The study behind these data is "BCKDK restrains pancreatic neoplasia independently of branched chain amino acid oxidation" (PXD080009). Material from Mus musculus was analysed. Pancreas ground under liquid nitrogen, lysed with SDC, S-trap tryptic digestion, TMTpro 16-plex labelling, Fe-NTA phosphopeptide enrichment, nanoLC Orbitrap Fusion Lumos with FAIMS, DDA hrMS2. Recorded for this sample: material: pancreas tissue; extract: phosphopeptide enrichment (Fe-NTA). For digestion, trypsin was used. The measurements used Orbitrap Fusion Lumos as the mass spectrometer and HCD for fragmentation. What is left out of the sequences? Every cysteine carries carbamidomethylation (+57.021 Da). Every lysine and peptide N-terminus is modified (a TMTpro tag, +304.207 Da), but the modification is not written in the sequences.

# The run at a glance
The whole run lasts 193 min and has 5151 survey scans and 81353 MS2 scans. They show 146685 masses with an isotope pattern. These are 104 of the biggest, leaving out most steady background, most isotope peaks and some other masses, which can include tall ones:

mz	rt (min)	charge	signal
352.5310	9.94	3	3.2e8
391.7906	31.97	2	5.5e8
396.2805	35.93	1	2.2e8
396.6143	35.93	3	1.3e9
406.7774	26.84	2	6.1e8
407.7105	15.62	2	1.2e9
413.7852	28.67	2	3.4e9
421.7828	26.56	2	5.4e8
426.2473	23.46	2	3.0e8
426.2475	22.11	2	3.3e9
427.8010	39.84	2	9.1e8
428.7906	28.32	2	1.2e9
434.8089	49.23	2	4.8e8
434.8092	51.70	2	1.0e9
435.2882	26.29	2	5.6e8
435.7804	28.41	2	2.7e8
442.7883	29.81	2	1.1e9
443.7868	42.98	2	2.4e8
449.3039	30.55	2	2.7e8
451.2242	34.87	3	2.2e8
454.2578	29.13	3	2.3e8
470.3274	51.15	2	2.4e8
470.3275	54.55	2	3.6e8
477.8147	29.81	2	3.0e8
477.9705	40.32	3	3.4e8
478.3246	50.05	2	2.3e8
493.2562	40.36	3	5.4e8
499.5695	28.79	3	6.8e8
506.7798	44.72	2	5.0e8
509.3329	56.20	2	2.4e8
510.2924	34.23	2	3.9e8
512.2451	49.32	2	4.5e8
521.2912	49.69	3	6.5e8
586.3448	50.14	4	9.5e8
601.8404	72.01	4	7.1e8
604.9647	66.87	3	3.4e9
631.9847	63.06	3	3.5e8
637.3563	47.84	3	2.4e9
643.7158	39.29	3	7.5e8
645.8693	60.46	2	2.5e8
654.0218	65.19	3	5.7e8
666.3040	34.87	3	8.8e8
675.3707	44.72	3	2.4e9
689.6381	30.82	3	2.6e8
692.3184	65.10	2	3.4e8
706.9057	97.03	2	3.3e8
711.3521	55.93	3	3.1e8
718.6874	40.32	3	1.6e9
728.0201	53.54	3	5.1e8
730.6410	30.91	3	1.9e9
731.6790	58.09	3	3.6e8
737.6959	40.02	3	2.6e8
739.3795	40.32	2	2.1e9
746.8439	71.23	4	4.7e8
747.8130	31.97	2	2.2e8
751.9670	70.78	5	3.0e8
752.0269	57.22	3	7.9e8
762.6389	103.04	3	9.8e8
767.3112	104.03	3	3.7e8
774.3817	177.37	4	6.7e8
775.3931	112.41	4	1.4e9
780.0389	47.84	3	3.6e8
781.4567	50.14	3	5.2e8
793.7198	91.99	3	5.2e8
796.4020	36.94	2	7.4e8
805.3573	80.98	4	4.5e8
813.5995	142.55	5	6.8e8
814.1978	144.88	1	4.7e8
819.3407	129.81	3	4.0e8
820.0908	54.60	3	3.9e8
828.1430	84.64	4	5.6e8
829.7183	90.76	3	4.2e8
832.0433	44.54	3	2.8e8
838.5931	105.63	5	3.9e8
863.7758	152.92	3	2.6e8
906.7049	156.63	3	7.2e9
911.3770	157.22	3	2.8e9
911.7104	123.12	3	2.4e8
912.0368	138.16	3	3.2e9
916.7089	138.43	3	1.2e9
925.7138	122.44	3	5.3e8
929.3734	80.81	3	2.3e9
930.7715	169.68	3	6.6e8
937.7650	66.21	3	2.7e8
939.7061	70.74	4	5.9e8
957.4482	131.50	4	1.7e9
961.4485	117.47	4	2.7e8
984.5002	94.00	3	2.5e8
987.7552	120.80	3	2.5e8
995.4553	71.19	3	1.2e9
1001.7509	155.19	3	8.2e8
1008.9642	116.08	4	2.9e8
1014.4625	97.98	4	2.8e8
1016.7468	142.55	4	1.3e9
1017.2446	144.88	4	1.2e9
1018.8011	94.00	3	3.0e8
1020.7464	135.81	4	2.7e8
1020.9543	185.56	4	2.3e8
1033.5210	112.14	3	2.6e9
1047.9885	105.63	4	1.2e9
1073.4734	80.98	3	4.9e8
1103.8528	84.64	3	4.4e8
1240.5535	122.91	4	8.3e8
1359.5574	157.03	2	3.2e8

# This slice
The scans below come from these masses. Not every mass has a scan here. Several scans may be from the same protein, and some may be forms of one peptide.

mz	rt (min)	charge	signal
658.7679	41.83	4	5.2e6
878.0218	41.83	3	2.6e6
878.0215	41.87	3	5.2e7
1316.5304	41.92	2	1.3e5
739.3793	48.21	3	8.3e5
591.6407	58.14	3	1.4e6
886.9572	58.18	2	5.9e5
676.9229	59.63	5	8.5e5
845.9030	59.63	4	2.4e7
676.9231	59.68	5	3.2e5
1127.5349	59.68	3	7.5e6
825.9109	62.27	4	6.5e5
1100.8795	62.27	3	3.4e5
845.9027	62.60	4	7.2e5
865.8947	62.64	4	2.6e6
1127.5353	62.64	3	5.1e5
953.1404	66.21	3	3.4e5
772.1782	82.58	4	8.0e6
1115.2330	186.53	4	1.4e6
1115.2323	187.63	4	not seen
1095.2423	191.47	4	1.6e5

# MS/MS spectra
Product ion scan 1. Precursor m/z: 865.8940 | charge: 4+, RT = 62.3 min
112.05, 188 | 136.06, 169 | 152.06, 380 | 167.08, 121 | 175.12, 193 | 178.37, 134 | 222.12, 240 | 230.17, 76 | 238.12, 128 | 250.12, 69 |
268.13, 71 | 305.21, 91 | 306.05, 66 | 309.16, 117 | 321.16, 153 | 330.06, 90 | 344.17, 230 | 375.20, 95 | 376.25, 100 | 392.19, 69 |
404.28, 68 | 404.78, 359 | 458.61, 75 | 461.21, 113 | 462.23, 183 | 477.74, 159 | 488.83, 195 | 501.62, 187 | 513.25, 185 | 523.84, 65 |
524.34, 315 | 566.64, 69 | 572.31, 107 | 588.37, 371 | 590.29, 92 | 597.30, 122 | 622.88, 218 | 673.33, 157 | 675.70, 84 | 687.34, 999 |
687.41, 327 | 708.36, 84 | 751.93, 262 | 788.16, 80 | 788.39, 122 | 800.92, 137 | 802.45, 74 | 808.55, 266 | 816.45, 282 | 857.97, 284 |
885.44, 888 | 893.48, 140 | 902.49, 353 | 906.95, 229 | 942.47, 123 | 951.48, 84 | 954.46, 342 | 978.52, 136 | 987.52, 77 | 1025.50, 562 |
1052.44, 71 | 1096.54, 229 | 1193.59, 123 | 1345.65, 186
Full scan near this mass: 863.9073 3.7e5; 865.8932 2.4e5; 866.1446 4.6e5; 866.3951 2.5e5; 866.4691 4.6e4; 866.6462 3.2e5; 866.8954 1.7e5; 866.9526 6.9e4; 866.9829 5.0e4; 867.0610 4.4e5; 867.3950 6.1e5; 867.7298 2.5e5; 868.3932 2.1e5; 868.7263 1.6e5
Best hit: AKPAAQS[+79.9663]EEETATS[+79.9663]PAAS[+79.9663]PTPQSAER
Reliability: more likely than not
Also possible: AKPAAQS[+79.9663]EEET[+79.9663]ATSPAAS[+79.9663]PTPQSAER [less likely]; AKPAAQS[+79.9663]EEETAT[+79.9663]SPAAS[+79.9663]PTPQSAER [less likely]
The doubt is over which residue is modified.
Source protein: Eukaryotic translation initiation factor 3 subunit B (Eif3b, Q8JZQ9)
Annotated peaks (top candidate):
175.12	y1
375.20	y3
462.23	y4
590.29	y5
687.34	y6
344.17	y6++
788.39	y7
885.44	y8
1052.44	y9
376.25	b1
808.55	b2
404.78	b2++
488.83	b4++
524.34	b5++
588.37	b6++
800.92	b9++
951.48	b12++
954.46	y9-H3PO4
477.74	y9-H3PO4++
1025.50	y10-H3PO4
513.25	y10-H3PO4++
1096.54	y11-H3PO4
1193.59	y12-H3PO4
597.30	y12-H3PO4++
622.88	b7-H3PO4++
687.41	b8-H3PO4++
751.93	b9-H3PO4++
816.45	b10-H3PO4++
906.95	b11-H2O++
902.49	b12-H3PO4++
942.47	b12-H2O++
305.21	cleaved tag

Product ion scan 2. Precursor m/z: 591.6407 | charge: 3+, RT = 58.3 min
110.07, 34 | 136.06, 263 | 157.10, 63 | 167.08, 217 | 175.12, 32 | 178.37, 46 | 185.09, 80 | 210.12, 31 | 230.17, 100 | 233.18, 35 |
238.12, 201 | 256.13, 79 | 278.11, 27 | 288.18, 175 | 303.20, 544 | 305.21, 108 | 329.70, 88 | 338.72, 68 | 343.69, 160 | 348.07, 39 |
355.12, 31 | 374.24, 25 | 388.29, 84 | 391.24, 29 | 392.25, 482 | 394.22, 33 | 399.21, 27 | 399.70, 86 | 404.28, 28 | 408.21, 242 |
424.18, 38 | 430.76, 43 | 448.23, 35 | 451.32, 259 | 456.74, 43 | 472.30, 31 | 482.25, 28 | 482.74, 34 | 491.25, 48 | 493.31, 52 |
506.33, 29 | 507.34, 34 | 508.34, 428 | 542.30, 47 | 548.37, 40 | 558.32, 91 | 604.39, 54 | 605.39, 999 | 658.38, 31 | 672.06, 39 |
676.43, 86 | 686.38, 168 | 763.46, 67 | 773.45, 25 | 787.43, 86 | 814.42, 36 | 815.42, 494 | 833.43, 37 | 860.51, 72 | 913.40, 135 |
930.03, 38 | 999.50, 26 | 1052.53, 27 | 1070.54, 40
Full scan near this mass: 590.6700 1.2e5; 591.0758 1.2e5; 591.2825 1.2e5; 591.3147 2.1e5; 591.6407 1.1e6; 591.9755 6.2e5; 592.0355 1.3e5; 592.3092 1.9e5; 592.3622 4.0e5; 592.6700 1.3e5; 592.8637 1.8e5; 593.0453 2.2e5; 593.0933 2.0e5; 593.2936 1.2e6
Best hit: SPS[+79.9663]QEPSAPGK
Reliability: almost certain
Also possible: none
Source protein: Eukaryotic translation initiation factor 3 subunit B (Eif3b, Q8JZQ9)
Annotated peaks:
451.32	y1
508.34	y2
605.39	y3
303.20	y3++
676.43	y4
338.72	y4++
763.46	y5
860.51	y6
430.76	y6++
392.25	b1
913.40	b5
558.32	b3-H3PO4
686.38	b4-H3PO4
815.42	b5-H3PO4
999.50	b7-H3PO4
1070.54	b8-H3PO4
157.10	internal PS-CO
167.08	internal PS-H2O
185.09	internal PS
238.12	internal PSA-H2O
256.13	internal PSA
305.21	cleaved tag

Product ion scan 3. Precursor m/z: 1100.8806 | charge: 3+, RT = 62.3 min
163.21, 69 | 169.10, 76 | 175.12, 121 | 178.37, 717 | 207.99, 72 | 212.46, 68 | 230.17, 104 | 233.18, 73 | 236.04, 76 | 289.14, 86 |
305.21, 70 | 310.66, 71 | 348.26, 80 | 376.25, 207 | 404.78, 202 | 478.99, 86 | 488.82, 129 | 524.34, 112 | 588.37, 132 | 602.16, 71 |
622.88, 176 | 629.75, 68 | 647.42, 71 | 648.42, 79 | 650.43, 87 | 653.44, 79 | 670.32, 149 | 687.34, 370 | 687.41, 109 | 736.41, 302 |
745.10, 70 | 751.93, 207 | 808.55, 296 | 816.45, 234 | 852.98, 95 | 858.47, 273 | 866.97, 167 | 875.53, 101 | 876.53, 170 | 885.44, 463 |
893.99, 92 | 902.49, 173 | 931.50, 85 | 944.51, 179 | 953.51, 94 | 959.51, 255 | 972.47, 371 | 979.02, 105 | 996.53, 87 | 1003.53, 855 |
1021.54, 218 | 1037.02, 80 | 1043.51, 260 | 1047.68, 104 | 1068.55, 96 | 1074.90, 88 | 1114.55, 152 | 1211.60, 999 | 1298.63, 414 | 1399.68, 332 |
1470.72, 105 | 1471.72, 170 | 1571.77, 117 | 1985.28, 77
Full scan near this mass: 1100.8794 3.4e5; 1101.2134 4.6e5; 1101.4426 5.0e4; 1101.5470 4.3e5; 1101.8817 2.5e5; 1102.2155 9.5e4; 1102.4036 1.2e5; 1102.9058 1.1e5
Best hit: AKPAAQS[+79.9663]EEETATSPAASPTPQSAER
Reliability: almost certain
Also possible: none
Source protein: Eukaryotic translation initiation factor 3 subunit B (Eif3b, Q8JZQ9)
Annotated peaks:
175.12	y1
687.34	y6
885.44	y8
972.47	y9
1043.51	y10
1114.55	y11
1211.60	y12
1298.63	y13
1399.68	y14
1470.72	y15
1571.77	y16
376.25	b1
808.55	b2
404.78	b2++
488.82	b4++
1047.68	b5
524.34	b5++
588.37	b6++
670.32	y6-NH3
622.88	b7-H3PO4++
687.41	b8-H3PO4++
751.93	b9-H3PO4++
816.45	b10-H3PO4++
866.97	b11-H3PO4++
902.49	b12-H3PO4++
996.53	b14-H3PO4++
348.26	a1
169.10	internal PA
305.21	cleaved tag
1471.72	y15 13C

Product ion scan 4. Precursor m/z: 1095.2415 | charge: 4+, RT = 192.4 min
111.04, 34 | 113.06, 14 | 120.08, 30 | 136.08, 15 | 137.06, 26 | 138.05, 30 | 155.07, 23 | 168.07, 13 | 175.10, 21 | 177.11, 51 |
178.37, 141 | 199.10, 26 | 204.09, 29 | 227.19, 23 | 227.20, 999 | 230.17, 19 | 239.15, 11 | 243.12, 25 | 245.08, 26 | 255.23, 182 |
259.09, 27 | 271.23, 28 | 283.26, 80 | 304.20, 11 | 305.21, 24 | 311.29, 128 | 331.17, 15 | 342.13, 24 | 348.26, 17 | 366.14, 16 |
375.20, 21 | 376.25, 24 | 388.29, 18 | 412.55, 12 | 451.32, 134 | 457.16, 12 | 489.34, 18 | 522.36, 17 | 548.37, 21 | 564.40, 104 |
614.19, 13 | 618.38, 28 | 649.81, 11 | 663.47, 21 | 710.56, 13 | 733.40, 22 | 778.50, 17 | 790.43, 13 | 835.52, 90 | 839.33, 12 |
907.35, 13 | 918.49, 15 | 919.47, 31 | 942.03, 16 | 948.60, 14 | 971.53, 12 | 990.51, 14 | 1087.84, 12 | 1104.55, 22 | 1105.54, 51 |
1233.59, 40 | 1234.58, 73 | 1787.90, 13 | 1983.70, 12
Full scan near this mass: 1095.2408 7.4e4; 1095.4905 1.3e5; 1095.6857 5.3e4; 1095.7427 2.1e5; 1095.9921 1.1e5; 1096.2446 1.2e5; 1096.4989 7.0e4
Best hit: ALENGEADEPS[+79.9663]FSDPEDFVDDVS[+79.9663]EEELLGDVLK
Reliability: less likely
Also possible: ALENGEADEPS[+79.9663]FS[+79.9663]DPEDFVDDVSEEELLGDVLK [less likely]; ALENGEADEPSFS[+79.9663]DPEDFVDDVS[+79.9663]EEELLGDVLK [less likely]
The doubt is over which residue is modified.
Source protein: Eukaryotic translation initiation factor 3 subunit B (Eif3b, Q8JZQ9)
Annotated peaks (top candidate):
451.32	y1
564.40	y2
663.47	y3
778.50	y4
835.52	y5
948.60	y6
376.25	b1
489.34	b2
618.38	b3
918.49	b6
1104.55	b8
1233.59	b9
348.26	a1
120.08	imm(F)
305.21	cleaved tag

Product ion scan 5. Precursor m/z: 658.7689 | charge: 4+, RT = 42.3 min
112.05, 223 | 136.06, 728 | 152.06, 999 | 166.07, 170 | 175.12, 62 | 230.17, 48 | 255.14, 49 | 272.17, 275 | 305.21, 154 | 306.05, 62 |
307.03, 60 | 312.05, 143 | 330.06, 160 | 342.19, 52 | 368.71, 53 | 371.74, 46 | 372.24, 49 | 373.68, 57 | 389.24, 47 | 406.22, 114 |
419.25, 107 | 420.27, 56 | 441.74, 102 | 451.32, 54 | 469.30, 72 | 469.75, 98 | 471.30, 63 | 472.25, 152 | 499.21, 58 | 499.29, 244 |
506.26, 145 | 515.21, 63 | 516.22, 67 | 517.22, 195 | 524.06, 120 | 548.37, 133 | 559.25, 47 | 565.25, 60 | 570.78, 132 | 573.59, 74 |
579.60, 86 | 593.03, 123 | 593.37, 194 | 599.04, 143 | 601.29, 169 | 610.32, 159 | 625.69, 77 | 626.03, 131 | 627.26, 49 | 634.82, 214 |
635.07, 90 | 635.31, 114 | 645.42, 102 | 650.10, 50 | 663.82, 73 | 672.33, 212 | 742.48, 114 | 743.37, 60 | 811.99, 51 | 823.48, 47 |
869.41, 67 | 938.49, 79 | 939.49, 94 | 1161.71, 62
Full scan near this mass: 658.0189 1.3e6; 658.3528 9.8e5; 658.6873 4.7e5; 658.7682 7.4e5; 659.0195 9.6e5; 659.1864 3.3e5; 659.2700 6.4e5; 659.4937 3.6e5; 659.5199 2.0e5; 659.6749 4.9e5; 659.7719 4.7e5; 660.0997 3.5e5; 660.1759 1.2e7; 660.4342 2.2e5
Best hit: GHPSAGAEEEGGS[+79.9663]DGS[+79.9663]AAEAEPR
Reliability: almost certain
Also possible: none
Source protein: Eukaryotic translation initiation factor 3 subunit B (Eif3b, Q8JZQ9)
Annotated peaks:
175.12	y1
272.17	y2
472.25	y4
601.29	y5
672.33	y6
743.37	y7
499.29	b2
342.19	b4++
406.22	b6++
441.74	b7++
506.26	b8++
570.78	b9++
635.31	b10++
663.82	b11++
255.14	y2-NH3
869.41	y9-H3PO4
368.71	b5-H2O++
471.30	a2
305.21	cleaved tag

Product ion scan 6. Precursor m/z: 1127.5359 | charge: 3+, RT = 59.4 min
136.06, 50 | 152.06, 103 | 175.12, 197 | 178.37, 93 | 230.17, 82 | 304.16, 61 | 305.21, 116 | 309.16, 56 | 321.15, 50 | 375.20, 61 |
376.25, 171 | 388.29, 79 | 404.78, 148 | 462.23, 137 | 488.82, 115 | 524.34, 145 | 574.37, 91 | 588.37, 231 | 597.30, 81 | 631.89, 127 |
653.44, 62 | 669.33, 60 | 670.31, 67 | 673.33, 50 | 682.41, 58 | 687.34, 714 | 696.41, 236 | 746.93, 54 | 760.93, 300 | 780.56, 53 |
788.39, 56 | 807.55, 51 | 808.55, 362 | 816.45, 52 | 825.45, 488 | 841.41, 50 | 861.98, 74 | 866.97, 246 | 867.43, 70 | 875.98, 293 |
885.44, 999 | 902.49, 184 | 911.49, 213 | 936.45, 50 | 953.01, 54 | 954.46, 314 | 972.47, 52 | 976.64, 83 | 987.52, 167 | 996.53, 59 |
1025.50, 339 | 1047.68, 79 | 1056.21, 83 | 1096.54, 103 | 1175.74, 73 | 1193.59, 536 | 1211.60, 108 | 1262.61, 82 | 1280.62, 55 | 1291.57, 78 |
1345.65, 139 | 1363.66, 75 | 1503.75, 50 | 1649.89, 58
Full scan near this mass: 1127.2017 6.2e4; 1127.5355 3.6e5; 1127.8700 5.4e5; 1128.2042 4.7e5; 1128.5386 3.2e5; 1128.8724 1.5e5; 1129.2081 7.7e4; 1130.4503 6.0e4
Best hit: AKPAAQSEEET[+79.9663]ATSPAAS[+79.9663]PTPQSAER
Reliability: about even
Also possible: AKPAAQSEEETAT[+79.9663]SPAAS[+79.9663]PTPQSAER [about even]; AKPAAQSEEETATS[+79.9663]PAAS[+79.9663]PTPQSAER [less likely]
The doubt is over which residue is modified.
Source protein: Eukaryotic translation initiation factor 3 subunit B (Eif3b, Q8JZQ9)
Annotated peaks (top candidate):
175.12	y1
304.16	y2
375.20	y3
462.23	y4
687.34	y6
788.39	y7
885.44	y8
1291.57	y12
376.25	b1
808.55	b2
404.78	b2++
976.64	b4
488.82	b4++
1047.68	b5
524.34	b5++
1175.74	b6
588.37	b6++
631.89	b7++
696.41	b8++
760.93	b9++
1649.89	b10
825.45	b10++
669.33	y6-H2O
670.31	y6-NH3
867.43	y8-H2O
954.46	y9-H3PO4
1025.50	y10-H3PO4
1096.54	y11-H3PO4
1193.59	y12-H3PO4
597.30	y12-H3PO4++
1280.62	y13-H3PO4
816.45	b10-H2O++
866.97	b11-H3PO4++
902.49	b12-H3PO4++
953.01	b13-H3PO4++
996.53	b14-H3PO4++
780.56	a2
305.21	cleaved tag

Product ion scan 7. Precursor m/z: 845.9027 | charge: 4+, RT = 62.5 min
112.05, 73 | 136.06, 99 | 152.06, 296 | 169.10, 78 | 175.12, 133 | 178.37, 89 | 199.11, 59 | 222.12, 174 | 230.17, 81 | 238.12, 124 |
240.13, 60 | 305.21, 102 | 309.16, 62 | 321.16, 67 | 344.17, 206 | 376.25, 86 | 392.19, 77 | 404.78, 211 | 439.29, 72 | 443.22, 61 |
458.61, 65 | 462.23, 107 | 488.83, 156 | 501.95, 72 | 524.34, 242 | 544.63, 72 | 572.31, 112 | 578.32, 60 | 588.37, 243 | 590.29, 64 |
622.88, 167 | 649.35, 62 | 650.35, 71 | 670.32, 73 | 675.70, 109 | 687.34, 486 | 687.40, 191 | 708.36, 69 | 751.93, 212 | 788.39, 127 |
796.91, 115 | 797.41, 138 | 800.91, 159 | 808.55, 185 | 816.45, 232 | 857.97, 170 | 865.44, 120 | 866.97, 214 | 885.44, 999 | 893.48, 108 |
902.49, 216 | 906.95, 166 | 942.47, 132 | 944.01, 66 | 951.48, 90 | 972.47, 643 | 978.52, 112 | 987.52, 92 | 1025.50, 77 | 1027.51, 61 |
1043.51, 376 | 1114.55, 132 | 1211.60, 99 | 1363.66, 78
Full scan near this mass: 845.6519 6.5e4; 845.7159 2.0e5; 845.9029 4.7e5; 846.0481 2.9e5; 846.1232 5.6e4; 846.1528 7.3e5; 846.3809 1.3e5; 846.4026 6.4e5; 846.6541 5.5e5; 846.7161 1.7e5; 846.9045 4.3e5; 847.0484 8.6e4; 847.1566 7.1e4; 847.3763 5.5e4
Against scan 3, the neutral mass is about 79.96 Da heavier. Shared peaks include that scan's b6++, y1, y6, y8, y9, y10, y11 and y12.
Best hit: AKPAAQS[+79.9663]EEETATS[+79.9663]PAASPTPQSAER
Reliability: highly likely
Also possible: AKPAAQS[+79.9663]EEETAT[+79.9663]SPAASPTPQSAER [less likely]
The doubt is over which residue is modified.
Source protein: Eukaryotic translation initiation factor 3 subunit B (Eif3b, Q8JZQ9)
Annotated peaks (top candidate):
175.12	y1
462.23	y4
590.29	y5
687.34	y6
344.17	y6++
788.39	y7
885.44	y8
443.22	y8++
972.47	y9
1043.51	y10
1114.55	y11
1211.60	y12
376.25	b1
808.55	b2
404.78	b2++
488.83	b4++
524.34	b5++
588.37	b6++
800.91	b9++
865.44	b10++
951.48	b12++
670.32	y6-NH3
1025.50	y10-H2O
622.88	b7-H3PO4++
687.40	b8-H3PO4++
751.93	b9-H3PO4++
816.45	b10-H3PO4++
866.97	b11-H3PO4++
906.95	b11-H2O++
902.49	b12-H3PO4++
942.47	b12-H2O++
169.10	internal PA
199.11	internal PT
240.13	internal PAA
305.21	cleaved tag

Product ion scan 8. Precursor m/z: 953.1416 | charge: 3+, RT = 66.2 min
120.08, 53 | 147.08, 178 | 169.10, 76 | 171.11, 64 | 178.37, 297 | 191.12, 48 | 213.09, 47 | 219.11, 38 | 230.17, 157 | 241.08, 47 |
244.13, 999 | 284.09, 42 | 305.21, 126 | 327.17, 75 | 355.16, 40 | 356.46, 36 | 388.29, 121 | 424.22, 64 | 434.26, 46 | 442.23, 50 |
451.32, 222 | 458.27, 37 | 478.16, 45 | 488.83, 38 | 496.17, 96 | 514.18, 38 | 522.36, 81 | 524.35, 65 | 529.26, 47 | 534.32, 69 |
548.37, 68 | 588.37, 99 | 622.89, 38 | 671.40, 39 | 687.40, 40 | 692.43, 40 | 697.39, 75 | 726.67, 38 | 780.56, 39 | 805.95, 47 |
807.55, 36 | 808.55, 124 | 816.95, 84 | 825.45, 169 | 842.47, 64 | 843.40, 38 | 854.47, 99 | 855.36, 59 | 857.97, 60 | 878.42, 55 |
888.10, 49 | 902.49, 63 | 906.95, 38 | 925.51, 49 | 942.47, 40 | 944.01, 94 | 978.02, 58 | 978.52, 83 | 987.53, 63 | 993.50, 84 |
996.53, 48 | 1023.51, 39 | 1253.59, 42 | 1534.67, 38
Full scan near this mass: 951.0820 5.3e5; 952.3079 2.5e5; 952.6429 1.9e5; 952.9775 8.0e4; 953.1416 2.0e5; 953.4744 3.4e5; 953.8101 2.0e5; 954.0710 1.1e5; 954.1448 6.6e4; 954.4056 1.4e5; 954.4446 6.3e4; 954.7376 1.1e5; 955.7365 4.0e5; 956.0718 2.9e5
Relative to scan 3, the neutral mass is about 443.22 Da lighter. The peaks in common include that scan's b2, b4++, b5++ and b6++. Moved by the same mass: that scan's y6 to 244.13 (y2 here), y8 to 442.23 (y4 here), y9 to 529.26 (y5 here).
Best hit: AKPAAQS[+79.9663]EEETATSPAASPTPQ
Reliability: more likely than not
Also possible: AKPAAQSEEET[+79.9663]ATSPAASPTPQ [less likely]; AKPAAQSEEETATS[+79.9663]PAASPTPQ [less likely]
The doubt is over which residue is modified.
Source protein: Eukaryotic translation initiation factor 3 subunit B (Eif3b, Q8JZQ9)
Annotated peaks (top candidate):
147.08	y1
244.13	y2
442.23	y4
529.26	y5
808.55	b2
488.83	b4++
524.35	b5++
588.37	b6++
327.17	y3-H2O
424.22	y4-H2O
622.89	b7-H3PO4++
687.40	b8-H3PO4++
906.95	b11-H2O++
902.49	b12-H3PO4++
942.47	b12-H2O++
993.50	b13-NH3++
996.53	b14-H3PO4++
780.56	a2
305.21	cleaved tag

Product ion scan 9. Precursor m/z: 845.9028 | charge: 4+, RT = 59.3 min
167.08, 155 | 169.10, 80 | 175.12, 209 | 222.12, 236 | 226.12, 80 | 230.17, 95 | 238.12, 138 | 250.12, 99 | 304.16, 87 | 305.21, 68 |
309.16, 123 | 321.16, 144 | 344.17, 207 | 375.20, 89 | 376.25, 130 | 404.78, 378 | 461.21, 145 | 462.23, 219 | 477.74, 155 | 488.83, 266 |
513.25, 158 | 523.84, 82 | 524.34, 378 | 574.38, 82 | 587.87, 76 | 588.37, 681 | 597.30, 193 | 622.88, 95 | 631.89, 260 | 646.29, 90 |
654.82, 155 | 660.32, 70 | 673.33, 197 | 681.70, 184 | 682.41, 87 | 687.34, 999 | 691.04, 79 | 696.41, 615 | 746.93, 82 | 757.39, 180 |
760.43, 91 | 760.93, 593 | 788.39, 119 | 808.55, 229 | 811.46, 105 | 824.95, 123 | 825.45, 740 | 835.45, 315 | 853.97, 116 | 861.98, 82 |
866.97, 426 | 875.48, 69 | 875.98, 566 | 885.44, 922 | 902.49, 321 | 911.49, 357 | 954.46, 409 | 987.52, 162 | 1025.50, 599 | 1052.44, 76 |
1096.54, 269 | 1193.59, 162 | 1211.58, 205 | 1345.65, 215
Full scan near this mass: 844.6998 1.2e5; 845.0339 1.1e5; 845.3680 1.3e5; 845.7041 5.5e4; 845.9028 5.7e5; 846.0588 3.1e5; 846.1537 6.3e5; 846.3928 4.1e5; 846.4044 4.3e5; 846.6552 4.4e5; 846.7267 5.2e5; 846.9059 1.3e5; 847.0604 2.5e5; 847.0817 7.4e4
Same precursor as scan 7, but 3 min earlier. A modification may sit on another residue here, which would move the fragments between the two sites. Recurring here: that scan's b5++, b6++, y1, y4, y6, y6++, y7 and y8.
Best hit: AKPAAQSEEETATS[+79.9663]PAAS[+79.9663]PTPQSAER
Reliability: highly likely
Also possible: AKPAAQSEEET[+79.9663]ATSPAAS[+79.9663]PTPQSAER [less likely]
The doubt is over which residue is modified.
Source protein: Eukaryotic translation initiation factor 3 subunit B (Eif3b, Q8JZQ9)
Annotated peaks (top candidate):
175.12	y1
304.16	y2
375.20	y3
462.23	y4
687.34	y6
344.17	y6++
788.39	y7
885.44	y8
1052.44	y9
646.29	y12++
376.25	b1
808.55	b2
404.78	b2++
488.83	b4++
524.34	b5++
588.37	b6++
631.89	b7++
696.41	b8++
760.93	b9++
825.45	b10++
875.98	b11++
911.49	b12++
954.46	y9-H3PO4
477.74	y9-H3PO4++
1025.50	y10-H3PO4
513.25	y10-H3PO4++
1096.54	y11-H3PO4
1193.59	y12-H3PO4
597.30	y12-H3PO4++
622.88	b7-H2O++
866.97	b11-H2O++
902.49	b12-H2O++
169.10	internal PA
226.12	internal PQ
305.21	cleaved tag

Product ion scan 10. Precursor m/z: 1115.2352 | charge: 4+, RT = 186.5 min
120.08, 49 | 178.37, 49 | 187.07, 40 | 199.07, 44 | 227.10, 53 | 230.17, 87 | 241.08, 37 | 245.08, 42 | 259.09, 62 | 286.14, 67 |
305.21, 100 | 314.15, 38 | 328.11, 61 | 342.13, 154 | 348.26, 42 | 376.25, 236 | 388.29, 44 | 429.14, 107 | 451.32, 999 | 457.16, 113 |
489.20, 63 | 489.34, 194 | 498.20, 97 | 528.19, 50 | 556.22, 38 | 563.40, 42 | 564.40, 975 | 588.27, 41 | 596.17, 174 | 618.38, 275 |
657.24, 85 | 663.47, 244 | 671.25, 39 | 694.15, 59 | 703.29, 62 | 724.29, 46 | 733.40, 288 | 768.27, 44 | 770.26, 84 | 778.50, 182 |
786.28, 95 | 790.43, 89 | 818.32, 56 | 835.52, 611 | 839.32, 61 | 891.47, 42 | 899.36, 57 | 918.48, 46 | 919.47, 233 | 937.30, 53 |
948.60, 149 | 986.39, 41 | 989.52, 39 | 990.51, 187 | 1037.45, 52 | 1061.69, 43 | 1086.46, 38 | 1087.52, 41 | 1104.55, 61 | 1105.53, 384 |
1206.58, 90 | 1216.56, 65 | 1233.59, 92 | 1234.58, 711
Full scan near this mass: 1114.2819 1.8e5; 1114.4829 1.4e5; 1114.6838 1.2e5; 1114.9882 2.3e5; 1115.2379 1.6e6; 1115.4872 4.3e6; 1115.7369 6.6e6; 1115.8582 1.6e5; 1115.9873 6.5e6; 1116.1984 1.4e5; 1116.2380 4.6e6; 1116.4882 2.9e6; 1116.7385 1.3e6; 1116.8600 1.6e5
Best hit: ALENGEADEPS[+79.9663]FS[+79.9663]DPEDFVDDVS[+79.9663]EEELLGDVLK
Reliability: more likely than not
Also possible: none
Source protein: Eukaryotic translation initiation factor 3 subunit B (Eif3b, Q8JZQ9), if the peptide is right
Annotated peaks:
451.32	y1
564.40	y2
663.47	y3
778.50	y4
835.52	y5
948.60	y6
1061.69	y7
376.25	b1
489.34	b2
618.38	b3
918.48	b6
989.52	b7
1104.55	b8
1233.59	b9
1087.52	b8-NH3
1216.56	b9-NH3
348.26	a1
187.07	internal GE
227.10	internal EP
241.08	internal EE-H2O
245.08	internal DE
259.09	internal EE
286.14	internal LGD
342.13	internal DEP
457.16	internal DPED
489.20	internal PEDF
588.27	internal PEDFV
694.15	internal PS[+79.9663]FS[+79.9663]D
703.29	internal PEDFVD
120.08	imm(F)
305.21	cleaved tag

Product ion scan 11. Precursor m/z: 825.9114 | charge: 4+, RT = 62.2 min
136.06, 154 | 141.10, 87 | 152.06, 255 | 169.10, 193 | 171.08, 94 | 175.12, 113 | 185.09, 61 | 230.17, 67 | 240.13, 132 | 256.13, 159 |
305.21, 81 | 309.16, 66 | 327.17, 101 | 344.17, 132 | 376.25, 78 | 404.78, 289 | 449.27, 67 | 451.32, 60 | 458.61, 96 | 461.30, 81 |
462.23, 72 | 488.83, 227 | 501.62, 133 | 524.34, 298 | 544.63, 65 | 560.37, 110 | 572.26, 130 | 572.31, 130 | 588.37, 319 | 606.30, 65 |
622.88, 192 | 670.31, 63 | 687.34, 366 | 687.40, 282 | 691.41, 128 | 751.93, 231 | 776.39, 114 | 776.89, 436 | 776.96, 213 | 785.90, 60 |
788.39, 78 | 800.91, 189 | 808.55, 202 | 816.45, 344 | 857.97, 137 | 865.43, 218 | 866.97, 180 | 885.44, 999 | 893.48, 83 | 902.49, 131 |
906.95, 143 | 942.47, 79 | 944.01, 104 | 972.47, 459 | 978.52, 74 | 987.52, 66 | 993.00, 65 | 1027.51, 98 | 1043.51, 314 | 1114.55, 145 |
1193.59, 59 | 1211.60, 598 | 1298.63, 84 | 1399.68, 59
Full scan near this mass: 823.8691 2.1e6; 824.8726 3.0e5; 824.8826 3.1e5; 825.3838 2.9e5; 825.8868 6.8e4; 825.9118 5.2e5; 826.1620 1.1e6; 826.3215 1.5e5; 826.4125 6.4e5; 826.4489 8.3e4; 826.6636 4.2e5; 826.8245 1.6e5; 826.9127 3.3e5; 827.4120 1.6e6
Same neutral mass as scan 3, in a different charge state and at about the same time. The peaks in common include scan 3's y6, y8, y9, y10, y11, y12, y13 and y14.
Best hit: AKPAAQS[+79.9663]EEETATSPAASPTPQSAER
Reliability: almost certain
Also possible: none
Source protein: Eukaryotic translation initiation factor 3 subunit B (Eif3b, Q8JZQ9)
Annotated peaks:
175.12	y1
462.23	y4
687.34	y6
344.17	y6++
788.39	y7
885.44	y8
972.47	y9
1043.51	y10
1114.55	y11
1211.60	y12
606.30	y12++
1298.63	y13
1399.68	y14
376.25	b1
808.55	b2
404.78	b2++
488.83	b4++
524.34	b5++
588.37	b6++
800.91	b9++
865.43	b10++
670.31	y6-NH3
1193.59	y12-H2O
622.88	b7-H3PO4++
687.40	b8-H3PO4++
751.93	b9-H3PO4++
816.45	b10-H3PO4++
866.97	b11-H3PO4++
906.95	b11-H2O++
902.49	b12-H3PO4++
942.47	b12-H2O++
993.00	b13-H2O++
141.10	internal PA-CO
169.10	internal PA
185.09	internal SP
240.13	internal PAA
256.13	internal SPA
309.16	internal TPQ-H2O
327.17	internal TPQ
305.21	cleaved tag

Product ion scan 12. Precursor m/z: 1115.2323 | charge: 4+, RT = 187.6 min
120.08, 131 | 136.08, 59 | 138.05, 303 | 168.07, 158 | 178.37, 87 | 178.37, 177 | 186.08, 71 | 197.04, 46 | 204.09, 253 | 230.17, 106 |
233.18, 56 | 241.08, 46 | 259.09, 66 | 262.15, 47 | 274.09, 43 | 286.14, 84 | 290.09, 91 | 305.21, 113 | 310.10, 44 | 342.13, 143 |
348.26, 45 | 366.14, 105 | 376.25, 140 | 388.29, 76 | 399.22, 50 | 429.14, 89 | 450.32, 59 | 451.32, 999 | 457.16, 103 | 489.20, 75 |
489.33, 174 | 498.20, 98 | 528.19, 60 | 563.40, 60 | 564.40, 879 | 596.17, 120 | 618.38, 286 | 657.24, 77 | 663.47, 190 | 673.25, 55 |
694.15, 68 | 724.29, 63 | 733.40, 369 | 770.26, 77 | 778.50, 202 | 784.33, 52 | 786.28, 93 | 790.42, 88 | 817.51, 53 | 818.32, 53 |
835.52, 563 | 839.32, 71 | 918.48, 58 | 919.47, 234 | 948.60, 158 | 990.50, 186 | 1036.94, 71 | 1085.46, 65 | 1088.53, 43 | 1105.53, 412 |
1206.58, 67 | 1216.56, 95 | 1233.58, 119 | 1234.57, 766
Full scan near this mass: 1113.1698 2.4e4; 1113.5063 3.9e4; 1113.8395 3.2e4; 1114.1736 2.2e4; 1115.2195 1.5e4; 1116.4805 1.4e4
Best hit: ALENGEADEPS[+79.9663]FS[+79.9663]DPEDFVDDVS[+79.9663]EEELLGDVLK
Reliability: more likely than not
Also possible: none
Source protein: Eukaryotic translation initiation factor 3 subunit B (Eif3b, Q8JZQ9), if the peptide is right
Annotated peaks:
451.32	y1
564.40	y2
663.47	y3
778.50	y4
835.52	y5
948.60	y6
376.25	b1
489.33	b2
618.38	b3
918.48	b6
1233.58	b9
817.51	y5-H2O
1216.56	b9-NH3
348.26	a1
241.08	internal EE-H2O
259.09	internal EE
286.14	internal LGD
342.13	internal DEP
399.22	internal LLGD
457.16	internal DPED
489.20	internal PEDF
694.15	internal PS[+79.9663]FS[+79.9663]D
120.08	imm(F)
305.21	cleaved tag

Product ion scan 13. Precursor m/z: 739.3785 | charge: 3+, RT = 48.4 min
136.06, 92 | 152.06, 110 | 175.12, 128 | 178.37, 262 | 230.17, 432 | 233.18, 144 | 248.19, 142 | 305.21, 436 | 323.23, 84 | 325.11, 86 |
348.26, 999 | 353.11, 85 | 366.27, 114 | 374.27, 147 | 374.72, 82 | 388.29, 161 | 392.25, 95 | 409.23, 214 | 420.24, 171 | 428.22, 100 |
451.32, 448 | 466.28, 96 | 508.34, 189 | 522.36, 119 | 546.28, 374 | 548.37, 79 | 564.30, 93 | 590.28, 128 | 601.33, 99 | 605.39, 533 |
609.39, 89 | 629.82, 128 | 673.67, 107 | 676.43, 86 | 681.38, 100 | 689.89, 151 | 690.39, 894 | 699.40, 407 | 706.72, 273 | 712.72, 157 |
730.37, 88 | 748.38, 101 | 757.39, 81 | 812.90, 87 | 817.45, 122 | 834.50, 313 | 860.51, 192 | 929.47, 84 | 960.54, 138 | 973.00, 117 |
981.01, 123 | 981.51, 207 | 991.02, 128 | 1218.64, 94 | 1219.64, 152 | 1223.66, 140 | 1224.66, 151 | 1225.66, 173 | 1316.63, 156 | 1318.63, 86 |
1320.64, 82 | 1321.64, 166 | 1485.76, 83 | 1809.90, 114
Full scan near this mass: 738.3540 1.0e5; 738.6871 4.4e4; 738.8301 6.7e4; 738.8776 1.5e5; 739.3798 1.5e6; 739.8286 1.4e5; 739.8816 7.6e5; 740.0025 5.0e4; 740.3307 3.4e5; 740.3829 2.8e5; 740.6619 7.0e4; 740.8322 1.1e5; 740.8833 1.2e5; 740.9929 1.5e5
Against scan 2, this peptide measures about 443.21 Da heavier. Shared peaks include that scan's b1, y1, y2, y3, y4 and y6.
Best hit: SAERS[+79.9663]PSQEPSAPGK
Reliability: almost certain
Also possible: none
Source protein: Eukaryotic translation initiation factor 3 subunit B (Eif3b, Q8JZQ9)
Annotated peaks:
451.32	y1
508.34	y2
605.39	y3
676.43	y4
860.51	y6
812.90	y12++
392.25	b1
374.72	b4++
817.45	b5-H3PO4
409.23	b5-H3PO4++
629.82	b9-H3PO4++
757.39	b12-H3PO4++
706.72	precursor-H3PO4+++
305.21	cleaved tag

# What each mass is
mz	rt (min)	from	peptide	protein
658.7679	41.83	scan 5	GHPSAGAEEEGGS[+79.9663]DGS[+79.9663]AAEAEPR	Eif3b
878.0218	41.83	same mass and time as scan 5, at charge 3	GHPSAGAEEEGGS[+79.9663]DGS[+79.9663]AAEAEPR	Eif3b
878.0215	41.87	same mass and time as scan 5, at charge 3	GHPSAGAEEEGGS[+79.9663]DGS[+79.9663]AAEAEPR	Eif3b
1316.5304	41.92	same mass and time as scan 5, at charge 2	GHPSAGAEEEGGS[+79.9663]DGS[+79.9663]AAEAEPR	Eif3b
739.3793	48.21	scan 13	SAERS[+79.9663]PSQEPSAPGK	Eif3b
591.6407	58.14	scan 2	SPS[+79.9663]QEPSAPGK	Eif3b
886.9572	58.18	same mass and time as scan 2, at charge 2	SPS[+79.9663]QEPSAPGK	Eif3b
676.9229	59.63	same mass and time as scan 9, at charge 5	AKPAAQSEEETATS[+79.9663]PAAS[+79.9663]PTPQSAER (site uncertain)	Eif3b
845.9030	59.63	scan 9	AKPAAQSEEETATS[+79.9663]PAAS[+79.9663]PTPQSAER (site uncertain)	Eif3b
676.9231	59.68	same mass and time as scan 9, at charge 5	AKPAAQSEEETATS[+79.9663]PAAS[+79.9663]PTPQSAER (site uncertain)	Eif3b
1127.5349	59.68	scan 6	AKPAAQSEEET[+79.9663]ATSPAAS[+79.9663]PTPQSAER (site uncertain)	Eif3b
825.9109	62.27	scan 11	AKPAAQS[+79.9663]EEETATSPAASPTPQSAER	Eif3b
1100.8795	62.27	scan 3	AKPAAQS[+79.9663]EEETATSPAASPTPQSAER	Eif3b
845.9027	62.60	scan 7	AKPAAQS[+79.9663]EEETATS[+79.9663]PAASPTPQSAER (site uncertain)	Eif3b
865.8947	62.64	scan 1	AKPAAQS[+79.9663]EEETATS[+79.9663]PAAS[+79.9663]PTPQSAER (site uncertain)	Eif3b
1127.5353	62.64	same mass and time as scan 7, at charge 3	AKPAAQS[+79.9663]EEETATS[+79.9663]PAASPTPQSAER (site uncertain)	Eif3b
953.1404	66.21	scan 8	AKPAAQS[+79.9663]EEETATSPAASPTPQ (site uncertain)	Eif3b
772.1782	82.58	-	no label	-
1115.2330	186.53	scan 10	ALENGEADEPS[+79.9663]FS[+79.9663]DPEDFVDDVS[+79.9663]EEELLGDVLK (uncertain)	Eif3b, if the peptide is right
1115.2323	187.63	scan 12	ALENGEADEPS[+79.9663]FS[+79.9663]DPEDFVDDVS[+79.9663]EEELLGDVLK (uncertain)	Eif3b, if the peptide is right
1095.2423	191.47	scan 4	ALENGEADEPS[+79.9663]FSDPEDFVDDVS[+79.9663]EEELLGDVLK (site uncertain)	Eif3b

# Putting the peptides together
- Scans 1, 2, 3, 4, 5, 6, 7, 8, 9, 11 and 13: 6 peptides of Eukaryotic translation initiation factor 3 subunit B (Eif3b, Q8JZQ9). These scans cover residues 62-98 and 108-163 of its 803 residues. Scans 10 and 12 may belong here too.